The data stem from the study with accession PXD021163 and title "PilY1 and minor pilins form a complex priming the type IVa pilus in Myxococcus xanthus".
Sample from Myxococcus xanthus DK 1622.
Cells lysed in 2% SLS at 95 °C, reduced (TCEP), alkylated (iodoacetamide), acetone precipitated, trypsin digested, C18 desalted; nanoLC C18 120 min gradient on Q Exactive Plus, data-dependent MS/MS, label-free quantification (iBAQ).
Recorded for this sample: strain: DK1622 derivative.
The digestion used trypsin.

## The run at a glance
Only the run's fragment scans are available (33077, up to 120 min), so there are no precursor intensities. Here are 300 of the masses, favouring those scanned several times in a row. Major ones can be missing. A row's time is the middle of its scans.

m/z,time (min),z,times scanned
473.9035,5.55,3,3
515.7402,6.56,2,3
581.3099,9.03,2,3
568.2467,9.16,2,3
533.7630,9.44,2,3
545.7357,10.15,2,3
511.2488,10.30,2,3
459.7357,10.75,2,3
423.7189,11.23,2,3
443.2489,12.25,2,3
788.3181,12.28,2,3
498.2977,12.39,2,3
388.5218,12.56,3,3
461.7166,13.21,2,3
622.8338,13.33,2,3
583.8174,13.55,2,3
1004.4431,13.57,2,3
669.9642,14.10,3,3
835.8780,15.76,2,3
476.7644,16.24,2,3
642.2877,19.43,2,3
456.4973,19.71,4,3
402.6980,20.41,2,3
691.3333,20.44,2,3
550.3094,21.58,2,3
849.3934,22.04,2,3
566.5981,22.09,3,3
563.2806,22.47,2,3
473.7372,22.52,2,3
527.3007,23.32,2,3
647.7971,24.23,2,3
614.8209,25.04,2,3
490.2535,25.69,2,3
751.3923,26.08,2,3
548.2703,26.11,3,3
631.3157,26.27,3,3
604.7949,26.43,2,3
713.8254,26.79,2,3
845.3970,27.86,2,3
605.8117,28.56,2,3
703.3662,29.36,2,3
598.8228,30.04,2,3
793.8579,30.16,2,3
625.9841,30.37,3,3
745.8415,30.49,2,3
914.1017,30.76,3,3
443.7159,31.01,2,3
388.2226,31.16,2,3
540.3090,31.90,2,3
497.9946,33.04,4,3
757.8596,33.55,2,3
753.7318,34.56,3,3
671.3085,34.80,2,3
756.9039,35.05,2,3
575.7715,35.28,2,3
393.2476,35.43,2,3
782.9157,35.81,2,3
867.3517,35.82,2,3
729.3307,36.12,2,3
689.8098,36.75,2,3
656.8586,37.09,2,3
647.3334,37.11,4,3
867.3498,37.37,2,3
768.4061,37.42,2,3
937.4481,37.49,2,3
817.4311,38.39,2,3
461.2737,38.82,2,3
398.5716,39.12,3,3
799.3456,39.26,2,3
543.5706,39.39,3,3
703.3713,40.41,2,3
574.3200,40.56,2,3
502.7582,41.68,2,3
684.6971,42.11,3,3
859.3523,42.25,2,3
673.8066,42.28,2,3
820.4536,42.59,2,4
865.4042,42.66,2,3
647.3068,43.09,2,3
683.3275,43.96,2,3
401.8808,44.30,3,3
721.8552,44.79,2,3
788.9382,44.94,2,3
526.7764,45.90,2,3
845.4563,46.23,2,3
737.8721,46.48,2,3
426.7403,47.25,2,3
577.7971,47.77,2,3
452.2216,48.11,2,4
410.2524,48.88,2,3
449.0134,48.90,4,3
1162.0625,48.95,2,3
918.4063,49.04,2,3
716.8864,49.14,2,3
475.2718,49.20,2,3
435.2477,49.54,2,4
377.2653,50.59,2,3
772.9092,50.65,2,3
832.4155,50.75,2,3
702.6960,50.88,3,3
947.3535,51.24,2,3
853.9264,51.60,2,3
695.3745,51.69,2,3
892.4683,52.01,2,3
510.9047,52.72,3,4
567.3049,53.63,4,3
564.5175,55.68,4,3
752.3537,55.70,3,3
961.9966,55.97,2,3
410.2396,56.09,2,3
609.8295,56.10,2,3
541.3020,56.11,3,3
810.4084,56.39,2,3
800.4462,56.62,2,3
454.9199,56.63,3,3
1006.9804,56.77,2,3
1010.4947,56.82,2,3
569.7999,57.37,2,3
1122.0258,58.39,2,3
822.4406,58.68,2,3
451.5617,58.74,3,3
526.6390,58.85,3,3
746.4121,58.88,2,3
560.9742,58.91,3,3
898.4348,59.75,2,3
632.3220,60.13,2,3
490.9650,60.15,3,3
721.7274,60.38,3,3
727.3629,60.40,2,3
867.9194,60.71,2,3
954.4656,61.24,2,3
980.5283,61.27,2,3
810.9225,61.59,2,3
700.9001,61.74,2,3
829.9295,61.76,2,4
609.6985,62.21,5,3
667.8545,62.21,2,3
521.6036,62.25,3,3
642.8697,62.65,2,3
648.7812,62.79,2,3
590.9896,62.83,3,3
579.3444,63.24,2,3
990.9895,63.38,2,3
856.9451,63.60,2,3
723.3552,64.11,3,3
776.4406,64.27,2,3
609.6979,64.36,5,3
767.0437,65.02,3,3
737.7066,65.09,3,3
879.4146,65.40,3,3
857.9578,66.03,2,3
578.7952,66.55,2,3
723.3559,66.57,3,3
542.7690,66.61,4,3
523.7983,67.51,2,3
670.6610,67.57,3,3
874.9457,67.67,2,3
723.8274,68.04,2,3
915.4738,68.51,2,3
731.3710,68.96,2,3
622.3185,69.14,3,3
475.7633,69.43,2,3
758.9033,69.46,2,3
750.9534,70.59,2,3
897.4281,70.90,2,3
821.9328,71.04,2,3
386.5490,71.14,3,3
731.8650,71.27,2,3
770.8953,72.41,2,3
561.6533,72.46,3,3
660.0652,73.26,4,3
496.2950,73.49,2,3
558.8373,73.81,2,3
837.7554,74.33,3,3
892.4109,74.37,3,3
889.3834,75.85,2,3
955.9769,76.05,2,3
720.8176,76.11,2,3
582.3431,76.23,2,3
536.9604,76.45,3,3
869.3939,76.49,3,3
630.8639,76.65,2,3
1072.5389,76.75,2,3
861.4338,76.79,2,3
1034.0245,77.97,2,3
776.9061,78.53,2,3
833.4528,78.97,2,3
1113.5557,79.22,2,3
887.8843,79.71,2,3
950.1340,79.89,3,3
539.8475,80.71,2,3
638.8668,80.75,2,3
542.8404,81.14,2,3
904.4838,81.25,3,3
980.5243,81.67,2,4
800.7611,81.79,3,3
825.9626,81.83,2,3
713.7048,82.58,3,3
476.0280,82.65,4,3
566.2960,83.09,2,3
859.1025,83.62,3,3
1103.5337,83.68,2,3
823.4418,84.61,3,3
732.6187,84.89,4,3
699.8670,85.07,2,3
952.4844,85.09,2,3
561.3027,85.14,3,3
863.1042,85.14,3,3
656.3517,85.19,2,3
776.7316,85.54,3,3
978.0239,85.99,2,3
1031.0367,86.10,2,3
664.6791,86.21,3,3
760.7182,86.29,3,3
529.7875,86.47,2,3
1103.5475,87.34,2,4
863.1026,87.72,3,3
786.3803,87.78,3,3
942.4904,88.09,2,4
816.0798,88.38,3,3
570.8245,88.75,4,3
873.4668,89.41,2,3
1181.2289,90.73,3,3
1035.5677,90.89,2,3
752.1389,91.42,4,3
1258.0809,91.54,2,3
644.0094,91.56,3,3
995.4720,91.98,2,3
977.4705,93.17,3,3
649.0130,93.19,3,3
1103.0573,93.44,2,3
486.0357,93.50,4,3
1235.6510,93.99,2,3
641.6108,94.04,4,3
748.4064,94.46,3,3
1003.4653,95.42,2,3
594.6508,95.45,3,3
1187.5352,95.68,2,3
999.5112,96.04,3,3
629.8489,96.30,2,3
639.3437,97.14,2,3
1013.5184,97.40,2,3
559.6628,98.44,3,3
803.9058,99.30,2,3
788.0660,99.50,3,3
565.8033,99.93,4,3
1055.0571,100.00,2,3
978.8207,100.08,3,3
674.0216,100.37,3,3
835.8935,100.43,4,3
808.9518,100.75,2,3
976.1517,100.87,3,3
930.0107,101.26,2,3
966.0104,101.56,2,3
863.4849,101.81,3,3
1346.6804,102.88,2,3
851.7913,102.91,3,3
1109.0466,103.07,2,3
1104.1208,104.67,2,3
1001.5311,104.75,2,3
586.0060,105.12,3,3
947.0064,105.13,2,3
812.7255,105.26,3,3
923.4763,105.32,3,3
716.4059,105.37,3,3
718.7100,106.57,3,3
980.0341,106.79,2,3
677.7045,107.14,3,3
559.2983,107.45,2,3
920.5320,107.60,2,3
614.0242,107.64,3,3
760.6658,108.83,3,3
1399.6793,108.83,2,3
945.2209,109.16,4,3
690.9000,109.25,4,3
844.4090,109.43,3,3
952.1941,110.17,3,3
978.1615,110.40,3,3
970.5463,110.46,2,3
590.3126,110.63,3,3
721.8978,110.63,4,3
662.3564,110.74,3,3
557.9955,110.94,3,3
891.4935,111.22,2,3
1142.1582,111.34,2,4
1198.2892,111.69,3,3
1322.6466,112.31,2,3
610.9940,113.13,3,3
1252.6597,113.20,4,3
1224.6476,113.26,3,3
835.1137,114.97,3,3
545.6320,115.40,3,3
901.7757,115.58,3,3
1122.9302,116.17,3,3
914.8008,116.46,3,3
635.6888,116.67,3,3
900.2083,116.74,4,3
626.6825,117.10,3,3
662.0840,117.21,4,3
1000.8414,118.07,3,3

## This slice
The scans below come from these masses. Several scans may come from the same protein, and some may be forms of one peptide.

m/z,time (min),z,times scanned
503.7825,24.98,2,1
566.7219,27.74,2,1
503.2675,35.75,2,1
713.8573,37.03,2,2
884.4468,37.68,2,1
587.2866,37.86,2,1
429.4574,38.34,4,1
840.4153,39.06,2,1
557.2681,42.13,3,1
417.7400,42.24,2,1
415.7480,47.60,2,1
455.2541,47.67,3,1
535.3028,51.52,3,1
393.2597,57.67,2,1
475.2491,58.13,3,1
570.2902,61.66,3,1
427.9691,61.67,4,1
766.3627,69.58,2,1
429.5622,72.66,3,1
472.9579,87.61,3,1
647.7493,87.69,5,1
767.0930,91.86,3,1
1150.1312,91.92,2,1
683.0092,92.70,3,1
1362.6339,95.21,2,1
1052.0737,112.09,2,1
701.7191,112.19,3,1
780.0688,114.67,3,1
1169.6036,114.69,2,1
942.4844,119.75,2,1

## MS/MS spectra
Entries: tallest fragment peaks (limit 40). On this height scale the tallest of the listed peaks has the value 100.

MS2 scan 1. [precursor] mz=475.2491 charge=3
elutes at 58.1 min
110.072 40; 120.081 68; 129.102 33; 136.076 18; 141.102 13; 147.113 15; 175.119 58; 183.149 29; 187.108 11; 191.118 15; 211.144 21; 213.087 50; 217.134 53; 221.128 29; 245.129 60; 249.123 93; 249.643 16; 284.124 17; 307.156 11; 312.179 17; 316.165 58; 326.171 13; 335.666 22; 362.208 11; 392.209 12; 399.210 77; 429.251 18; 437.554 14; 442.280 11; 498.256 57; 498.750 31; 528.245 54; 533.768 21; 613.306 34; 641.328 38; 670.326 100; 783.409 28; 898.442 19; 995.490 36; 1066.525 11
Putative peptide: IPFAPDIGDVSHR (near certain)
Peak labels:
670.326 y6+
399.210 y3+
120.081 F immonium
245.129 PF internal
175.119 y1+
316.165 PFA internal
528.245 PFAPD internal
217.134 PF-CO internal
213.087 PD internal
110.072 H immonium
641.328 b6+
995.490 y9+
613.306 y5+
183.149 a2+
783.409 y7+
335.666 y6++
211.144 b2+
533.768 y10++
898.442 y8+
429.251 b4+
284.124 APD internal
312.179 y2+
249.643 y4++
437.554 y12+++
326.171 PDI internal
392.209 y7++
307.156 y5++
187.108 VS internal
1066.525 y10+

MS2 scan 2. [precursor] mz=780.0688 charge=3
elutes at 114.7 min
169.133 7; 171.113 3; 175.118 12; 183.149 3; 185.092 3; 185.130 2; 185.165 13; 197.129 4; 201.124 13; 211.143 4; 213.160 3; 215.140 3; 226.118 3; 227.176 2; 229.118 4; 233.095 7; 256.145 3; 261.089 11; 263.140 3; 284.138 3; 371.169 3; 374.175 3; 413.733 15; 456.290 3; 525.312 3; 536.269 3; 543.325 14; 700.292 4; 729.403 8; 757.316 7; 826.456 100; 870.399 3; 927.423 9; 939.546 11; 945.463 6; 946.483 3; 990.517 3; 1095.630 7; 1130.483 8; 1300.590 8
Putative peptide: EMLPLC(cam)EAEGIGVIPWSPLAR (near certain)
Peak labels:
826.456 y7+
413.733 y7++
543.325 y5+
185.165 VI-CO internal
175.118 y1+
939.546 y8+
261.089 b2+
729.403 y6+
1300.590 b12+
1130.483 b10+
1095.630 y10+
233.095 a2+
211.143 LP internal
700.292 PLC(cam)EAE internal
213.160 VI internal
374.175 b3+
171.113 GI internal
185.092 SP internal
456.290 y4+
371.169 PWS internal
256.145 PW-CO internal
183.149 LP-CO internal
525.312 y5-H2O+
284.138 PW internal
185.130 LA internal

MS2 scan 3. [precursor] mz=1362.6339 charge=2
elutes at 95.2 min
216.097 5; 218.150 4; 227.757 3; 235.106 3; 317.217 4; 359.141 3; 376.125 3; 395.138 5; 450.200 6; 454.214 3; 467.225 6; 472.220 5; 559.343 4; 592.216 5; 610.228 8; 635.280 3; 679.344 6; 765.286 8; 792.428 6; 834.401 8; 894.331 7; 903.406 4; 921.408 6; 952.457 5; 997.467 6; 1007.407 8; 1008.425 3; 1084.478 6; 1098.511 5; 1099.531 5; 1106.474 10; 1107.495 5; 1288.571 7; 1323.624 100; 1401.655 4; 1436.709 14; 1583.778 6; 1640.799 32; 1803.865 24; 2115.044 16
Putative peptide: FSSQC(cam)PTLYGFIPQTYC(cam)DELVAK (near certain)
Peak labels:
1323.624 y11+
1640.799 y14+
1803.865 y15+
2115.044 y18+
1436.709 y12+
765.286 PQTYC(cam)D internal
834.401 y7+
610.228 b5+
1288.571 b11+
1084.478 b9+
997.467 y8+
1583.778 y13+
450.200 b4+
921.408 b8+
679.344 PTLYGF internal
472.220 C(cam)PTL internal
1098.511 y9+
592.216 b5-H2O+
216.097 SQ internal
317.217 y3+
559.343 y5+
903.406 b8-H2O+
218.150 y2+
1401.655 b12+
376.125 SQC(cam) internal
235.106 b2+
359.141 C(cam)PT internal

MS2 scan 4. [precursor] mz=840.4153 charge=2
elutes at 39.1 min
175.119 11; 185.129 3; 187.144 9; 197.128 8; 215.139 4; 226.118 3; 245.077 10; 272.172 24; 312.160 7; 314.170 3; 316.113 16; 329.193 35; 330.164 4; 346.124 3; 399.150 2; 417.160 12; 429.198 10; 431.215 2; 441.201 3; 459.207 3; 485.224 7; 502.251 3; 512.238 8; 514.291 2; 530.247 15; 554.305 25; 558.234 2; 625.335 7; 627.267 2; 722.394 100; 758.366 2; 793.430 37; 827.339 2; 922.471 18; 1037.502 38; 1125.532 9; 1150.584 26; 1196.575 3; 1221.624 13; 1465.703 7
Putative peptide: LTDEALDEAPAPQPGR (near certain)
Peak labels:
722.394 y7+
1037.502 y10+
793.430 y8+
329.193 y3+
1150.584 y11+
554.305 y5+
922.471 y9+
316.113 DEA internal
530.247 b5+
1221.624 y12+
417.160 TDEA internal
175.119 y1+
429.198 DEAL internal
245.077 DE internal
187.144 a2+
197.128 b2-H2O+
512.238 b5-H2O+
625.335 y6+
1465.703 y14+
215.139 b2+
330.164 b3+
459.207 b4+
502.251 a5+
185.129 AL internal
441.201 b4-H2O+
346.124 TDE internal
226.118 PQ internal
314.170 EAL internal
431.215 a4+
758.366 b7+

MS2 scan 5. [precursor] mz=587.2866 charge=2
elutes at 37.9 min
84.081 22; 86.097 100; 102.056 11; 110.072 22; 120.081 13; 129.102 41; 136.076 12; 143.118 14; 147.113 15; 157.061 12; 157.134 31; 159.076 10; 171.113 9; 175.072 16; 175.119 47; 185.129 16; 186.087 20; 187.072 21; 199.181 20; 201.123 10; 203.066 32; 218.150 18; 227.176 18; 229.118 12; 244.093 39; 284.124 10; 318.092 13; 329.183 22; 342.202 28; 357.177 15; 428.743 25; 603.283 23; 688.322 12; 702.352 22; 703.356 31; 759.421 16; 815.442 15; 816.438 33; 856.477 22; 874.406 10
Putative peptide: SDDPGELIEAK (near certain)
Peak labels:
86.097 L/I immonium
129.102 y1-H2O+
203.066 b2+
428.743 y8++
856.477 y8+
329.183 y3-H2O+
84.081 K-NH3 immonium
218.150 y2+
759.421 y7+
175.072 a2+
147.113 y1+
318.092 b3+
102.056 E immonium
201.123 y2-NH3+
284.124 PGE internal

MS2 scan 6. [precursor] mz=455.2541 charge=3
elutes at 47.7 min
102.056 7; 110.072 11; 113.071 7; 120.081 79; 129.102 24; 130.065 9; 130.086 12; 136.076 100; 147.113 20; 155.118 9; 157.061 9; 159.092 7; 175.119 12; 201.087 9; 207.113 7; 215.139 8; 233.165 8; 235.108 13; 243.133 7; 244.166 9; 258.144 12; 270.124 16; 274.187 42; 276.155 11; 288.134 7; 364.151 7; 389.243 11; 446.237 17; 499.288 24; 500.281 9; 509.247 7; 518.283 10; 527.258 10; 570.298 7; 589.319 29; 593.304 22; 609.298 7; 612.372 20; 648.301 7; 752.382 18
Putative peptide: KVEAALYAELEK (near certain)
Peak labels:
136.076 Y immonium
589.319 y5+
499.288 b5+
129.102 y1-H2O+
612.372 b6+
147.113 y1+
752.382 y6+
235.108 YA internal
258.144 y2-H2O+
130.086 y1-NH3+
276.155 y2+
389.243 y3+
518.283 y4+
201.087 EA internal
215.139 EL-CO internal
364.151 YAE internal
207.113 YA-CO internal
102.056 E immonium
243.133 EL internal

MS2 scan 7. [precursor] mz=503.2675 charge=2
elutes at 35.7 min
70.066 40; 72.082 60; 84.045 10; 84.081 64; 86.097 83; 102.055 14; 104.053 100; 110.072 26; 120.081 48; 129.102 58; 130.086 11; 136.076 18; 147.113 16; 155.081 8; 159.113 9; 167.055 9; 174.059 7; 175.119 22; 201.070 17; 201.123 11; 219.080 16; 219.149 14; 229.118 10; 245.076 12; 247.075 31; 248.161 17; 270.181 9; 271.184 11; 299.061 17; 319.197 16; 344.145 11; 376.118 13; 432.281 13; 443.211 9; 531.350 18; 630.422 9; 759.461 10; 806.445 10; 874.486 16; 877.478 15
Putative peptide: MDEVVLATK (near certain)
Peak labels:
104.053 M immonium
86.097 L/I immonium
84.081 K-NH3 immonium
72.082 V immonium
129.102 y1-H2O+
247.075 b2+
531.350 y5+
248.161 y2+
147.113 y1+
874.486 y8+
219.080 a2+
319.197 y3+
102.055 E immonium
376.118 b3+
432.281 y4+
245.076 DE internal
344.145 DEV internal
201.123 EV-CO internal
130.086 y1-NH3+
84.045 E-H2O immonium
229.118 EV internal
759.461 y7+
630.422 y6+
443.211 DEVV internal

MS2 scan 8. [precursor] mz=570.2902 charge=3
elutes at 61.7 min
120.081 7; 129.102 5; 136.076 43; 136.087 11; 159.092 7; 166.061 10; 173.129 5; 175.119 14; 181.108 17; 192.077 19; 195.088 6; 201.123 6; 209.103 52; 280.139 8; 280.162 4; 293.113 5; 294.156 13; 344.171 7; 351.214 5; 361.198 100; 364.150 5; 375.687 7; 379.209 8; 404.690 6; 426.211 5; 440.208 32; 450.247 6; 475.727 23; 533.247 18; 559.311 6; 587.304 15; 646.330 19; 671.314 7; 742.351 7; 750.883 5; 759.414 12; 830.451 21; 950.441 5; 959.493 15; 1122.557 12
Putative peptide: AHALGHYEALLGDWR (near certain)
Peak labels:
361.198 y2+
209.103 b2+
136.076 Y immonium
440.208 b8++
475.727 b9++
830.451 y7+
646.330 y5+
533.247 y4+
181.108 a2+
587.304 b6+
959.493 y8+
175.119 y1+
294.156 b6++
1122.557 y9+
759.414 y6+
280.139 b3+
379.209 HALG internal
159.092 W immonium
344.171 y2-NH3+
375.687 b7++
559.311 a6+
450.247 b5+
195.088 GH internal
950.441 b9+
750.883 y13++
364.150 YEA internal
293.113 YE internal

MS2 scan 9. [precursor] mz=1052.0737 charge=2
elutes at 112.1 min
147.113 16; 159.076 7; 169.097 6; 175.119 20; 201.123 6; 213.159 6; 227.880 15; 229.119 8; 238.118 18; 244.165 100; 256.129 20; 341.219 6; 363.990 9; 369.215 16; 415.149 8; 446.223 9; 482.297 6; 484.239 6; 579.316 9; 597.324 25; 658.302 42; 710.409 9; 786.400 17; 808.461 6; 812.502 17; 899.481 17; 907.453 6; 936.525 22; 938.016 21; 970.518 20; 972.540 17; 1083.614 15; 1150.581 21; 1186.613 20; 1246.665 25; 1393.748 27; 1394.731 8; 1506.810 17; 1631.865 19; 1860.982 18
Putative peptide: IDPGTILFYLALKPDSDPK (near certain)
Peak labels:
244.165 y2+
658.302 y6+
1393.748 y12+
1246.665 y11+
597.324 b6+
938.016 y17++
256.129 PGT internal
970.518 y9+
238.118 PGT-H2O internal
1506.810 y13+
786.400 y7+
899.481 y8+
369.215 PGTI internal
147.113 y1+
1083.614 y10+
446.223 y4+
579.316 b6-H2O+
710.409 b7+
229.119 b2+
415.149 PDSD internal
159.076 GT internal
482.297 PGTIL internal
484.239 b5+
201.123 a2+

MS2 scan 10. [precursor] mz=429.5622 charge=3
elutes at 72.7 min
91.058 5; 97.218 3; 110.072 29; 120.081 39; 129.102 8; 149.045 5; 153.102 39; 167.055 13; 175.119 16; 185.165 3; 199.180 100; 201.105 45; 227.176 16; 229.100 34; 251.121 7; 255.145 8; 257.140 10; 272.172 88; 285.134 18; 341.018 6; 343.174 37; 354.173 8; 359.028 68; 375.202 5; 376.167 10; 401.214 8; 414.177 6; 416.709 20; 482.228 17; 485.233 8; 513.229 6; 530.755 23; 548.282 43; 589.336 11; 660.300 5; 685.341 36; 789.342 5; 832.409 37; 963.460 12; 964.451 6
Putative peptide: LLPMFHFEPR (near certain)
Peak labels:
199.180 a2+
272.172 y2+
201.105 PM-CO internal
548.282 y4+
120.081 F immonium
343.174 y5++
832.409 y6+
685.341 y5+
229.100 PM internal
110.072 H immonium
530.755 y8++
416.709 y6++
285.134 FH internal
482.228 y7++
175.119 y1+
227.176 b2+
257.140 FH-CO internal
376.167 PMF internal
401.214 y3+
354.173 y8+++
255.145 y2-NH3+
513.229 PMFH internal
414.177 HFE internal
789.342 PMFHFE internal
660.300 PMFHF internal

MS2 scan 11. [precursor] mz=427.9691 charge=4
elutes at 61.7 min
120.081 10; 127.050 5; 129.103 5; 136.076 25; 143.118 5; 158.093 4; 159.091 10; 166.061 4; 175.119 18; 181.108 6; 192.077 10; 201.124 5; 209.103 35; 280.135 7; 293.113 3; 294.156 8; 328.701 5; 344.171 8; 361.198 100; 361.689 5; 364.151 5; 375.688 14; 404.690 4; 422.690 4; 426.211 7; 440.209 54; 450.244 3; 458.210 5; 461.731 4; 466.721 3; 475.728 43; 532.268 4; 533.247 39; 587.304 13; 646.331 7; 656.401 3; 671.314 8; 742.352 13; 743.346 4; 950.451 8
The same neutral mass as scan 8, at another charge and at about the same time. Recurring here: scan 8's b7++, b8++, b9+, b9++, y1+, y2+, y4+ and y5+.
Putative peptide: AHALGHYEALLGDWR (near certain)
Peak labels:
361.198 y2+
440.209 b8++
475.728 b9++
533.247 y4+
209.103 b2+
136.076 Y immonium
175.119 y1+
375.688 b7++
587.304 b6+
159.091 W immonium
950.451 b9+
294.156 b6++
344.171 y2-NH3+
646.331 y5+
181.108 a2+
364.151 YEA internal
458.210 y3-H2O+
158.093 y1-NH3+
532.268 b10++
450.244 b5+
293.113 YE internal
466.721 b9-H2O++

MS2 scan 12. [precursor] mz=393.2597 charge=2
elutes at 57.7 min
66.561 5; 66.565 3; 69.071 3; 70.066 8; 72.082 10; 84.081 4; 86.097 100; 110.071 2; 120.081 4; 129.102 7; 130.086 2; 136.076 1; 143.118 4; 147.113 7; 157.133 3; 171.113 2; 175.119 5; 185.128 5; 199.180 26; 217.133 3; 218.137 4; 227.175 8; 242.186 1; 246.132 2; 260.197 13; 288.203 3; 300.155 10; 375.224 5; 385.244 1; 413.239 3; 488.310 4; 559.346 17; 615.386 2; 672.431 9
Putative peptide: LLADILK (near certain)
Peak labels:
86.097 L/I immonium
199.180 a2+
559.346 y5+
260.197 y2+
300.155 LAD internal
672.431 y6+
227.175 b2+
147.113 y1+
129.102 y1-H2O+
185.128 LA internal
84.081 K-NH3 immonium
488.310 y4+
413.239 b4+
157.133 LA-CO internal
130.086 y1-NH3+
385.244 a4+
242.186 y2-H2O+

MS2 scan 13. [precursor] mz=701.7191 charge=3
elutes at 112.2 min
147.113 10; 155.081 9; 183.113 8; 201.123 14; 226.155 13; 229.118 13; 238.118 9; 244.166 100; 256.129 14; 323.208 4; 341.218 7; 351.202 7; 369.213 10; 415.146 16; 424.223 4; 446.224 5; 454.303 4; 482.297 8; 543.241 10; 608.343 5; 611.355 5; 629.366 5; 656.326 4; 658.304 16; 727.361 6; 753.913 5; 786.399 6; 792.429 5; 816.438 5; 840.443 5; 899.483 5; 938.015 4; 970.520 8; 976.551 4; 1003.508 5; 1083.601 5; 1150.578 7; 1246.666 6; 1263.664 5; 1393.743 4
The same neutral mass as scan 9, in a different charge state and at about the same time. Shared peaks include scan 9's y6+, y7+, y8+, y9+, y10+, y11+, y12+ and y17++.
Putative peptide: IDPGTILFYLALKPDSDPK (near certain)
Peak labels:
244.166 y2+
415.146 PDSD internal
658.304 y6+
256.129 PGT internal
201.123 a2+
226.155 y2-H2O+
229.118 b2+
369.213 PGTI internal
147.113 y1+
543.241 y5-H2O+
238.118 PGT-H2O internal
155.081 PG internal
970.520 y9+
482.297 PGTIL internal
786.399 y7+
1246.666 y11+
899.483 y8+
446.224 y4+
753.913 y13++
1083.601 y10+
629.366 PGTILF internal
1393.743 y12+
424.223 LFY internal
938.015 y17++

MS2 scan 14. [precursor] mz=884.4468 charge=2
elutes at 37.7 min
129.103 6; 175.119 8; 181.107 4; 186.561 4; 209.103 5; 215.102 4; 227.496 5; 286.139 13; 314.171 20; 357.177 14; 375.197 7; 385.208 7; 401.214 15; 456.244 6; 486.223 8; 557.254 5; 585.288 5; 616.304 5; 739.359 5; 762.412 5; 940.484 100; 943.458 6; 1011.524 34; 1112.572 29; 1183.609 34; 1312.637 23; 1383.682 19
Putative peptide: VDVAAEATAPQVSQPER (near certain)
Peak labels:
940.484 y8+
1011.524 y9+
1183.609 y11+
1112.572 y10+
1312.637 y12+
314.171 b3+
1383.682 y13+
401.214 y3+
357.177 DVAA internal
286.139 DVA internal
175.119 y1+
385.208 b4+
456.244 b5+
585.288 b6+
616.304 y5+
739.359 b8-H2O+
215.102 b2+

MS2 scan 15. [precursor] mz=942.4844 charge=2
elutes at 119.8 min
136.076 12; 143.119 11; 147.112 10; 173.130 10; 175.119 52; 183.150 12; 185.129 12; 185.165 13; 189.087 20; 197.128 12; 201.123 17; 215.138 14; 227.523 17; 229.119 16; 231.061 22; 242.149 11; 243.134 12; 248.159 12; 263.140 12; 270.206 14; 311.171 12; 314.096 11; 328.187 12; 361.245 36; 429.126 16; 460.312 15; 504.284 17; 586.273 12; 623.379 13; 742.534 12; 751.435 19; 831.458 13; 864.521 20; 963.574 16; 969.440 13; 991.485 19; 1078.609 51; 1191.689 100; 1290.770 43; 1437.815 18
Putative peptide: DDDTFVLDVIQYVLTK (near certain)
Peak labels:
1191.689 y10+
1078.609 y9+
1290.770 y11+
361.245 y3+
231.061 b2+
864.521 y7+
751.435 y6+
1437.815 y12+
504.284 VIQY internal
201.123 LD-CO internal
429.126 b4-H2O+
963.574 y8+
229.119 LD internal
460.312 y4+
215.138 LT internal
623.379 y5+
197.128 LT-H2O internal
248.159 y2+
263.140 YV internal
328.187 VLD internal
136.076 Y immonium
242.149 IQ internal
147.112 y1+

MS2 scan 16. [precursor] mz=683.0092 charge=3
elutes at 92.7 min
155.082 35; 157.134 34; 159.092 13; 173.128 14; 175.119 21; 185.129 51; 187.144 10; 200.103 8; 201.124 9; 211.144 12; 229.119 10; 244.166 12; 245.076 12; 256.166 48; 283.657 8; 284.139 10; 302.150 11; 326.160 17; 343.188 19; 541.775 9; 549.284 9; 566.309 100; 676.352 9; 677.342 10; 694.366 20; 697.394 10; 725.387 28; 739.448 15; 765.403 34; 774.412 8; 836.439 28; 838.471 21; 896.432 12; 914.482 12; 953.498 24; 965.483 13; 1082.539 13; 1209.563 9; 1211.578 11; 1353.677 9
Putative peptide: WRPWVLDEEAAQPFFR (near certain)
Peak labels:
566.309 y4+
765.403 y6+
836.439 y7+
725.387 b5+
953.498 b7+
838.471 b6+
175.119 y1+
694.366 y5+
343.188 b2+
326.160 b2-NH3+
1082.539 b8+
159.092 W immonium
965.483 y8+
245.076 DE internal
1211.578 b9+
284.139 PW internal
229.119 LD internal
697.394 a5+
541.775 b8++
1209.563 y10+
201.124 LD-CO internal
549.284 y4-NH3+
200.103 AQ internal
283.657 y4++

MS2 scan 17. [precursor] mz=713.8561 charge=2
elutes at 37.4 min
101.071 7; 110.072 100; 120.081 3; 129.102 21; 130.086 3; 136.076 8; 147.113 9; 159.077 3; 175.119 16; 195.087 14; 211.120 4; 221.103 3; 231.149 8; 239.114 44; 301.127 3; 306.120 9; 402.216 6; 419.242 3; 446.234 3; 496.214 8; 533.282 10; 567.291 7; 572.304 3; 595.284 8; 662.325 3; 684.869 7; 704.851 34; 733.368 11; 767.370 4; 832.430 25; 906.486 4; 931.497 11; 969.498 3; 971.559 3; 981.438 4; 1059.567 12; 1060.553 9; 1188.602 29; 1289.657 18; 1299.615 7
Putative peptide: HTEQVVAENPFR (near certain)
Peak labels:
110.072 H immonium
239.114 b2+
704.851 parent-H2O++
1188.602 y10+
832.430 y7+
1289.657 y11+
175.119 y1+
1059.567 y9+
733.368 y6+
931.497 y8+
533.282 y4+
496.214 b4+
595.284 b5+
101.071 Q immonium
567.291 a5+
402.216 y3-NH3+
211.120 a2+
662.325 y5+
120.081 F immonium
419.242 y3+
221.103 b2-H2O+

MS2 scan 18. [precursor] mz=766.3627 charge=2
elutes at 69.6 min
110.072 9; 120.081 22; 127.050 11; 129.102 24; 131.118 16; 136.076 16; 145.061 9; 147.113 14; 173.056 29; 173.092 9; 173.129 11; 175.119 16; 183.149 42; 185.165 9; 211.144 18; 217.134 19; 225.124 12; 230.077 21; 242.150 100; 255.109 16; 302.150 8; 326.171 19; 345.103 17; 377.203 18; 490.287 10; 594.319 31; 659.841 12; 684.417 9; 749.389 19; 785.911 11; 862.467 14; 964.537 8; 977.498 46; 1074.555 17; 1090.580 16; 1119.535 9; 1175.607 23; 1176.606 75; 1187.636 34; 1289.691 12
Putative peptide: GDGDPIDIC(cam)VLTEK (very likely)
Peak labels:
977.498 y8+
1187.636 y10+
594.319 y10++
173.056 b2+
129.102 y1-H2O+
230.077 b3+
326.171 DPI internal
749.389 y6+
377.203 y3+
345.103 b4+
1090.580 y9+
862.467 y7+
147.113 y1+
490.287 y4+
145.061 a2+

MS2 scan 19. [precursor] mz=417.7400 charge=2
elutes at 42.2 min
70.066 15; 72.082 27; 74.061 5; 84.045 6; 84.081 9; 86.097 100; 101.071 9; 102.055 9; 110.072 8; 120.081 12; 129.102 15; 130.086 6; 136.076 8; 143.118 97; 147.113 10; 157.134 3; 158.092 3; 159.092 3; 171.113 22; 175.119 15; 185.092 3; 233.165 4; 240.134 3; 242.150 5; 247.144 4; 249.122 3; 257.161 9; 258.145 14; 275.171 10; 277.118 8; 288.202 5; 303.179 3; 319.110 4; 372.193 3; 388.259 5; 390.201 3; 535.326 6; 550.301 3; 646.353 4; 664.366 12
Putative peptide: GLEFIQK (near certain)
Peak labels:
86.097 L/I immonium
143.118 a2+
171.113 b2+
129.102 y1-H2O+
258.145 y2-NH3+
664.366 y5+
120.081 F immonium
275.171 y2+
147.113 y1+
257.161 y2-H2O+
101.071 Q immonium
84.081 K-NH3 immonium
102.055 E immonium
277.118 EF internal
535.326 y4+
84.045 E-H2O immonium
130.086 y1-NH3+
242.150 IQ internal
388.259 y3+
646.353 y5-H2O+
249.122 EF-CO internal
372.193 LEF-H2O internal
390.201 LEF internal

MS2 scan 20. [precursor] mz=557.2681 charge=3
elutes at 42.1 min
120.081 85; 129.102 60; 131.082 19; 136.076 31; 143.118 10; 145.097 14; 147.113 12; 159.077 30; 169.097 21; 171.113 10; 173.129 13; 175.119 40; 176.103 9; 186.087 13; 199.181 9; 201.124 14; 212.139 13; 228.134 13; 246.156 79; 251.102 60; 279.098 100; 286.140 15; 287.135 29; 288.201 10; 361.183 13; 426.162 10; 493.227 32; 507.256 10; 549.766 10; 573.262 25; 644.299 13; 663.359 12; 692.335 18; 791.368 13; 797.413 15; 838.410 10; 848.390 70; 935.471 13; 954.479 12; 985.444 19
Putative peptide: TGQAVDIHGFAPDDAR (near certain)
Peak labels:
120.081 F immonium
246.156 y2+
848.390 y8+
175.119 y1+
493.227 y9++
159.077 b2+
287.135 b3+
573.262 y5+
169.097 AP internal
131.082 a2+
985.444 y9+
692.335 y13++
286.140 AVD internal
644.299 y6+
361.183 y3+
791.368 y7+
186.087 GQ internal
549.766 y10++
143.118 AV-CO internal
171.113 AV internal

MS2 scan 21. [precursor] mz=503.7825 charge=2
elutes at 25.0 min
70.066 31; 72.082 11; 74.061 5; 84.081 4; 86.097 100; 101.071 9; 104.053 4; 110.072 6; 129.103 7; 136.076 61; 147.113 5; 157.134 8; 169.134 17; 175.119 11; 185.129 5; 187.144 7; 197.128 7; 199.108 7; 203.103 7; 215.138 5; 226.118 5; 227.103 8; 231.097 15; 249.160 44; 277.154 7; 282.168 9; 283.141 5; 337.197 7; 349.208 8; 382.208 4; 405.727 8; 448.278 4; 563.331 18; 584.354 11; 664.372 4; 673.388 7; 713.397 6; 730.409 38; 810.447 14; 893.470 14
Putative peptide: IYGPQVTTK (near certain)
Peak labels:
86.097 L/I immonium
136.076 Y immonium
249.160 a2+
730.409 y7+
70.066 P immonium
893.470 y8+
72.082 V immonium
101.071 Q immonium
349.208 y3+
277.154 b2+
673.388 y6+
337.197 y6++
203.103 TT internal
129.103 y1-H2O+
283.141 GPQ internal
147.113 y1+
74.061 T immonium
226.118 PQ internal
448.278 y4+
382.208 GPQV internal
84.081 K-NH3 immonium

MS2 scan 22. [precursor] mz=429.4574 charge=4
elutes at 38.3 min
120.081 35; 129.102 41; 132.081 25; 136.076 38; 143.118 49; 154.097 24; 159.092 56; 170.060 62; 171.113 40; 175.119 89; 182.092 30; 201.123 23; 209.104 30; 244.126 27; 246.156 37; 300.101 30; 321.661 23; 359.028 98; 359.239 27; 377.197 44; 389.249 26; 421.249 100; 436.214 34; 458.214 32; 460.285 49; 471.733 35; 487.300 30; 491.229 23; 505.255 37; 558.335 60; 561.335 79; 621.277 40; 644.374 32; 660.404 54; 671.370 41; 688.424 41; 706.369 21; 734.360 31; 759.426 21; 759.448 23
Putative peptide: WRDYIHAMHQMAR (near certain)
Peak labels:
175.119 y1+
159.092 W immonium
377.197 y3+
621.277 b4+
136.076 Y immonium
246.156 y2+
505.255 y4+
471.733 b7++
436.214 b6++
458.214 b3+
734.360 b5+
321.661 y5++
491.229 y8++
706.369 a5+

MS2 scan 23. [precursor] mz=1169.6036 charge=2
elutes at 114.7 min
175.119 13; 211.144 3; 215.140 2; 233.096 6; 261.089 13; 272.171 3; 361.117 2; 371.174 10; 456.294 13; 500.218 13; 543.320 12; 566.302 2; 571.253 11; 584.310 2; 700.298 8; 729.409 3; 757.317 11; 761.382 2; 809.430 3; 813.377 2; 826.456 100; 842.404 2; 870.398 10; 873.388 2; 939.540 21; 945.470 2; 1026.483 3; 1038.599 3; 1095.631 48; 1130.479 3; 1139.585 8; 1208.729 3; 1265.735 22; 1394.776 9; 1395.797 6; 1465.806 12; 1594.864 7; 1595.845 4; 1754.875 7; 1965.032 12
Same neutral mass as scan 2, in a different charge state and at about the same time. Shared peaks include scan 2's b10+, y1+, y4+, y5+, y6+, y7+, y8+ and y10+.
Putative peptide: EMLPLC(cam)EAEGIGVIPWSPLAR (near certain)
Peak labels:
826.456 y7+
1095.631 y10+
1265.735 y12+
939.540 y8+
261.089 b2+
500.218 PLC(cam)E internal
456.294 y4+
175.119 y1+
543.320 y5+
1965.032 y18+
1465.806 y14+
571.253 PLC(cam)EA internal
371.174 PLC(cam) internal
1394.776 y13+
700.298 PLC(cam)EAE internal
1594.864 y15+
1754.875 y16+
233.096 a2+
1208.729 y11+
1038.599 y9+
809.430 y7-NH3+
211.144 LP internal
729.409 y6+
1130.479 b10+
361.117 C(cam)EA internal
584.310 b5+
566.302 b5-H2O+
873.388 b7+

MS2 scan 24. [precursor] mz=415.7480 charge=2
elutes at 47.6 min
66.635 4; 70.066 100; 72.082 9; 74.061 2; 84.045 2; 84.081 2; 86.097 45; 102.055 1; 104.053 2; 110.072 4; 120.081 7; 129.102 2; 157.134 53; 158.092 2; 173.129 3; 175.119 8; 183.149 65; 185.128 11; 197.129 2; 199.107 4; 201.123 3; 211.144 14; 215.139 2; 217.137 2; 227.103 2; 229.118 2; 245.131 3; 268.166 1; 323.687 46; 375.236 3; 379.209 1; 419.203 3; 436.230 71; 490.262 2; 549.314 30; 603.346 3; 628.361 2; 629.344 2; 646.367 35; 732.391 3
Putative peptide: AIPIGGFR (near certain)
Peak labels:
70.066 P immonium
436.230 y4+
183.149 IP-CO internal
157.134 a2+
323.687 y6++
86.097 L/I immonium
646.367 y6+
549.314 y5+
211.144 IP internal
185.128 b2+
175.119 y1+
120.081 F immonium
419.203 y4-NH3+
158.092 y1-NH3+
629.344 y6-NH3+
379.209 y3+
268.166 PIG internal

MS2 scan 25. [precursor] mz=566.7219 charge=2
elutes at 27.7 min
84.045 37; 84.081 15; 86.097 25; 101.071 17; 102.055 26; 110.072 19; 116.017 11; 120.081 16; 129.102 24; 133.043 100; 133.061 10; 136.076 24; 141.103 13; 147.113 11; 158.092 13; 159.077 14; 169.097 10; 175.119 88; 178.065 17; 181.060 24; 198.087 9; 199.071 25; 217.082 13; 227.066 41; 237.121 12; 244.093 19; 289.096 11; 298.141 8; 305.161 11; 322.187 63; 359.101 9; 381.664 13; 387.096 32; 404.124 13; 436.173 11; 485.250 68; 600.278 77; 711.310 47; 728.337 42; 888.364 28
Putative peptide: EDC(cam)QDYFR (near certain)
Peak labels:
133.043 C(cam) immonium
175.119 y1+
600.278 y4+
485.250 y3+
322.187 y2+
711.310 y5-NH3+
728.337 y5+
227.066 b2-H2O+
84.045 E-H2O immonium
387.096 b3-H2O+
888.364 y6+
102.055 a1+
136.076 Y immonium
244.093 QD internal
101.071 Q immonium
120.081 F immonium
217.082 a2+
158.092 y1-NH3+
404.124 DC(cam)Q internal
436.173 y6-NH3++
305.161 y2-NH3+
289.096 C(cam)Q internal

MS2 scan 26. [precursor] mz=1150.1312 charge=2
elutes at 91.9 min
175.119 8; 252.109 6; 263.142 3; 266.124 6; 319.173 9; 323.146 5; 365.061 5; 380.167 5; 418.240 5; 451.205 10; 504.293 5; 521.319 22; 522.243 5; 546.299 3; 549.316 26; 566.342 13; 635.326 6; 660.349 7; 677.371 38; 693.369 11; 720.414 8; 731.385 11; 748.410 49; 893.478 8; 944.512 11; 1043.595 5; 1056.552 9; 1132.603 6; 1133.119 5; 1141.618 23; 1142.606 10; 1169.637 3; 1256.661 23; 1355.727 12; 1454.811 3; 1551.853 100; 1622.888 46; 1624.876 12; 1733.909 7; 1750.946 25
Putative peptide: LLANHQAPVVSLYTVFQVGSR (near certain)
Peak labels:
1551.853 y14+
748.410 b7+
1622.888 y15+
677.371 b6+
549.316 b5+
1750.946 y16+
1256.661 y11+
1141.618 parent-NH3++
521.319 a5+
1355.727 y12+
731.385 b7-NH3+
693.369 y6+
451.205 ANHQ internal
1056.552 y9+
319.173 y3+
720.414 a7+
175.119 y1+
893.478 y8+
660.349 b6-NH3+
1733.909 y16-NH3+
266.124 HQ internal
252.109 NH internal
380.167 NHQ internal
1043.595 b10+
418.240 y4+
323.146 ANH internal
1454.811 y13+
546.299 y5+
1169.637 y10+

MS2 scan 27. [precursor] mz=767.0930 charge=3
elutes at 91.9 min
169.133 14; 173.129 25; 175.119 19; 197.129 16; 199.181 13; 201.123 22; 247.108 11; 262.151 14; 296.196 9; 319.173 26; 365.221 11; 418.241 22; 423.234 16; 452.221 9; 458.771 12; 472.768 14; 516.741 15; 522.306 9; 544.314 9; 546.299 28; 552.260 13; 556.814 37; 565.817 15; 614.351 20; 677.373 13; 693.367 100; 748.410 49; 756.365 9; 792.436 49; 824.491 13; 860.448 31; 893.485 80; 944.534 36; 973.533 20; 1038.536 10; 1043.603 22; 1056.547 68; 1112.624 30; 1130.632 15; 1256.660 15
The same neutral mass as scan 26, in a different charge state and at about the same time. Recurring here: scan 26's y1+, y3+, y4+, y5+, y6+, y8+, y9+ and y11+.
Putative peptide: LLANHQAPVVSLYTVFQVGSR (near certain)
Peak labels:
693.367 y6+
893.485 y8+
1056.547 y9+
748.410 b7+
792.436 y7+
556.814 b11-H2O++
944.534 b9+
1112.624 b11-H2O+
546.299 y5+
319.173 y3+
173.129 SL-CO internal
418.241 y4+
201.123 SL internal
1043.603 b10+
175.119 y1+
423.234 b8++
197.129 PV internal
565.817 b11++
1130.632 b11+
1256.660 y11+
472.768 b9++
169.133 PV-CO internal
262.151 y2+
199.181 a2+
677.373 b6+
1038.536 y9-H2O+
522.306 b10++
296.196 PVV internal

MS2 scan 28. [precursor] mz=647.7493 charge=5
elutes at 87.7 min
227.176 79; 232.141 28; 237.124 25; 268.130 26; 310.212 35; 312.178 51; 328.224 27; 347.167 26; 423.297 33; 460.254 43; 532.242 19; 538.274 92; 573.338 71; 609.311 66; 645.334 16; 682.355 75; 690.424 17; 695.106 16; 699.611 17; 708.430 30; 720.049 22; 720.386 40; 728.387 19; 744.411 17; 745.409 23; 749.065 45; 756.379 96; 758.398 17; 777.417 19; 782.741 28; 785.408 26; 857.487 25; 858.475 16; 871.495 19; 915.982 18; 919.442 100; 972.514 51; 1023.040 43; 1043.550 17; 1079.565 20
Putative peptide: LLTLPSTYTSITNDQVKAVAAKYFAPEHR (very likely)
Peak labels:
919.442 y7+
756.379 y6+
538.274 y4+
227.176 b2+
682.355 y18+++
609.311 y5+
312.178 y2+
972.514 y17++
749.065 y20+++
1023.040 y18++
720.386 y19+++ isotope
310.212 b3-H2O+
423.297 b4-H2O+
708.430 b7-H2O+
782.741 y21+++
328.224 b3+
720.049 y19+++
1079.565 y19++
871.495 b8-H2O+
744.411 y13++

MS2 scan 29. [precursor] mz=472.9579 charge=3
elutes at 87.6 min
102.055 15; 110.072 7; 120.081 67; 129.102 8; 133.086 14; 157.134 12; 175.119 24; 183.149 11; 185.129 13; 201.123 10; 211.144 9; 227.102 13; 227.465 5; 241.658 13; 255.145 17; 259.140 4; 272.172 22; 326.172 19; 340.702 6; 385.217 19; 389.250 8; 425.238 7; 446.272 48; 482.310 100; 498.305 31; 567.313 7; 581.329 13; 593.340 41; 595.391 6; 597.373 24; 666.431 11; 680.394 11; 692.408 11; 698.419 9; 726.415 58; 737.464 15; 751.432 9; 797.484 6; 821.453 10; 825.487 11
Putative peptide: LAAPEVVAAIPLPR (near certain)
Peak labels:
482.310 y4+
175.119 y1+
272.172 y2+
326.172 PEV internal
255.145 y2-NH3+
102.055 E immonium
737.464 y7+
185.129 b2+
581.329 b6+
241.658 y4++
157.134 a2+
666.431 y6+
680.394 b7+
751.432 b8+
425.238 PEVV internal
567.313 PEVVAA internal
595.391 y5+
Apparently also in the isolation window: RLDLVEVFGLTR, 3+, precursor 473.28. Ions: b3+ 385.217, y3+ 389.250, y4+ 446.272, b4+ 498.305, y5+ 593.340, b5+ 597.373, y6+ 692.408, b6+ 726.415, y7+ 821.453, b7+ 825.487

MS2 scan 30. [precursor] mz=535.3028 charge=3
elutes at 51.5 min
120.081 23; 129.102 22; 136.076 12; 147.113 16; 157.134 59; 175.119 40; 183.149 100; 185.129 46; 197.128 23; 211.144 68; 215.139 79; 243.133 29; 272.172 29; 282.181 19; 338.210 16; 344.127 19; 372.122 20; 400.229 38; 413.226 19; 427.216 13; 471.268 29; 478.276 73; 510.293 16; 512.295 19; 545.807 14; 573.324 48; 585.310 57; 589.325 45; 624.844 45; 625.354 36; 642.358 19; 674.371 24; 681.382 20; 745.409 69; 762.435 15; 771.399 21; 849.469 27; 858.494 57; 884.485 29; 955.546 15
Putative peptide: EIIASAGLSHLVTHR (near certain)
Peak labels:
215.139 a2+
745.409 y6-NH3+
624.844 y12++
589.325 y11++
175.119 y1+
243.133 b2+
849.469 y7+
681.382 y13++
413.226 y3+
512.295 y4+
510.293 y9++
338.210 b3-H2O+
762.435 y6+
545.807 y10++
Apparently also in the isolation window: LPLATPTLDK, 2+, precursor 534.82. Ions: y1+ 147.113, b2+ 211.144, y5+ 573.324, y6+ 674.371, y8+ 858.494, y9+ 955.546

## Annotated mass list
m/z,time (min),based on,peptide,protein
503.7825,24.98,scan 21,IYGPQVTTK,ppa
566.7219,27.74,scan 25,EDC(cam)QDYFR,"Peptidase, M16 (Pitrilysin) family (Q1D625)"
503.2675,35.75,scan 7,MDEVVLATK,"Oxidoreductase, aldo/keto reductase family (Q1D590)"
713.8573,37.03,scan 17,HTEQVVAENPFR,Amidohydrolase-related domain-containing protein (Q1D0W2)
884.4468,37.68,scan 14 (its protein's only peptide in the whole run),VDVAAEATAPQVSQPER,Membrane protein (Q1D5Z2) (rests on one peptide)
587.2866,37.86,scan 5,SDDPGELIEAK,Amidohydrolase-related domain-containing protein (Q1D0W2)
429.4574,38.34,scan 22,WRDYIHAMHQMAR,O-methyltransferase (Q1CXX7)
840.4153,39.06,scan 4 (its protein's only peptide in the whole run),LTDEALDEAPAPQPGR,Lantibiotic biosynthesis protein dehydration domain-containing protein (Q1DEW0) (rests on one peptide)
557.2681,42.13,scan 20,TGQAVDIHGFAPDDAR,O-methyltransferase (Q1CXX7)
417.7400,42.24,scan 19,GLEFIQK,Amidohydrolase-related domain-containing protein (Q1D0W2)
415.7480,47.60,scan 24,AIPIGGFR,ppa
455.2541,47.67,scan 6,KVEAALYAELEK,"Peptidase, M16 (Pitrilysin) family (Q1D625)"
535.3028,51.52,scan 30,EIIASAGLSHLVTHR,O-methyltransferase (Q1CXX7)
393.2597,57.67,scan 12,LLADILK,Amidohydrolase-related domain-containing protein (Q1D0W2)
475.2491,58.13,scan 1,IPFAPDIGDVSHR,Amidohydrolase-related domain-containing protein (Q1D0W2)
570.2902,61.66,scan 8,AHALGHYEALLGDWR,"Peptidase, M16 (Pitrilysin) family (Q1D625)"
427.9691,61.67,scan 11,AHALGHYEALLGDWR,"Peptidase, M16 (Pitrilysin) family (Q1D625)"
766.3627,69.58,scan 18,GDGDPIDIC(cam)VLTEK,ppa
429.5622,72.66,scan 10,LLPMFHFEPR,Amidohydrolase-related domain-containing protein (Q1D0W2)
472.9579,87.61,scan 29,LAAPEVVAAIPLPR,O-methyltransferase (Q1CXX7)
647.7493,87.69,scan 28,LLTLPSTYTSITNDQVKAVAAKYFAPEHR,"Peptidase, M16 (Pitrilysin) family (Q1D625)"
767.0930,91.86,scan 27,LLANHQAPVVSLYTVFQVGSR,"Peptidase, M16 (Pitrilysin) family (Q1D625)"
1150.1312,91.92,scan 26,LLANHQAPVVSLYTVFQVGSR,"Peptidase, M16 (Pitrilysin) family (Q1D625)"
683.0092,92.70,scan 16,WRPWVLDEEAAQPFFR,"Oxidoreductase, aldo/keto reductase family (Q1D590)"
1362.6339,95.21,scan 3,FSSQC(cam)PTLYGFIPQTYC(cam)DELVAK,ppa
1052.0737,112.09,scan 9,IDPGTILFYLALKPDSDPK,"Peptidase, M16 (Pitrilysin) family (Q1D625)"
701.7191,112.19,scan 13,IDPGTILFYLALKPDSDPK,"Peptidase, M16 (Pitrilysin) family (Q1D625)"
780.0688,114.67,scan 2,EMLPLC(cam)EAEGIGVIPWSPLAR,"Oxidoreductase, aldo/keto reductase family (Q1D590)"
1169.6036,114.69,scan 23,EMLPLC(cam)EAEGIGVIPWSPLAR,"Oxidoreductase, aldo/keto reductase family (Q1D590)"
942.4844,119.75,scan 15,DDDTFVLDVIQYVLTK,"Peptidase, M16 (Pitrilysin) family (Q1D625)"

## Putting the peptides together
- Scans 1, 5, 10, 12, 17 and 19: 6 peptides of Amidohydrolase-related domain-containing protein (MXAN_5572, Q1D0W2). These scans cover residues 133-145, 245-255, 271-292, 534-540 and 575-581 of its 669 residues.
- Scans 2, 7, 16 and 23: 3 peptides of Oxidoreductase, aldo/keto reductase family (MXAN_4003, Q1D590). These scans cover residues 28-43, 78-86 and 196-216 of its 326 residues.
- Scans 3, 18, 21 and 24: 4 peptides of inorganic diphosphatase (ppa, Q1D0V7). These scans cover residues 58-80, 93-106, 117-124 and 205-213 of its 245 residues.
- Scans 6, 8, 9, 11, 13, 15, 25, 26, 27 and 28: 7 peptides of Peptidase, M16 (Pitrilysin) family (MXAN_3712, Q1D625). These scans cover residues 37-57, 192-199, 275-290, 318-348, 381-395 and 397-425 of its 437 residues.
- Scans 20, 22, 29 and 30: 4 peptides of O-methyltransferase (MXAN_6628, Q1CXX7). These scans cover residues 120-162 and 204-218 of its 334 residues.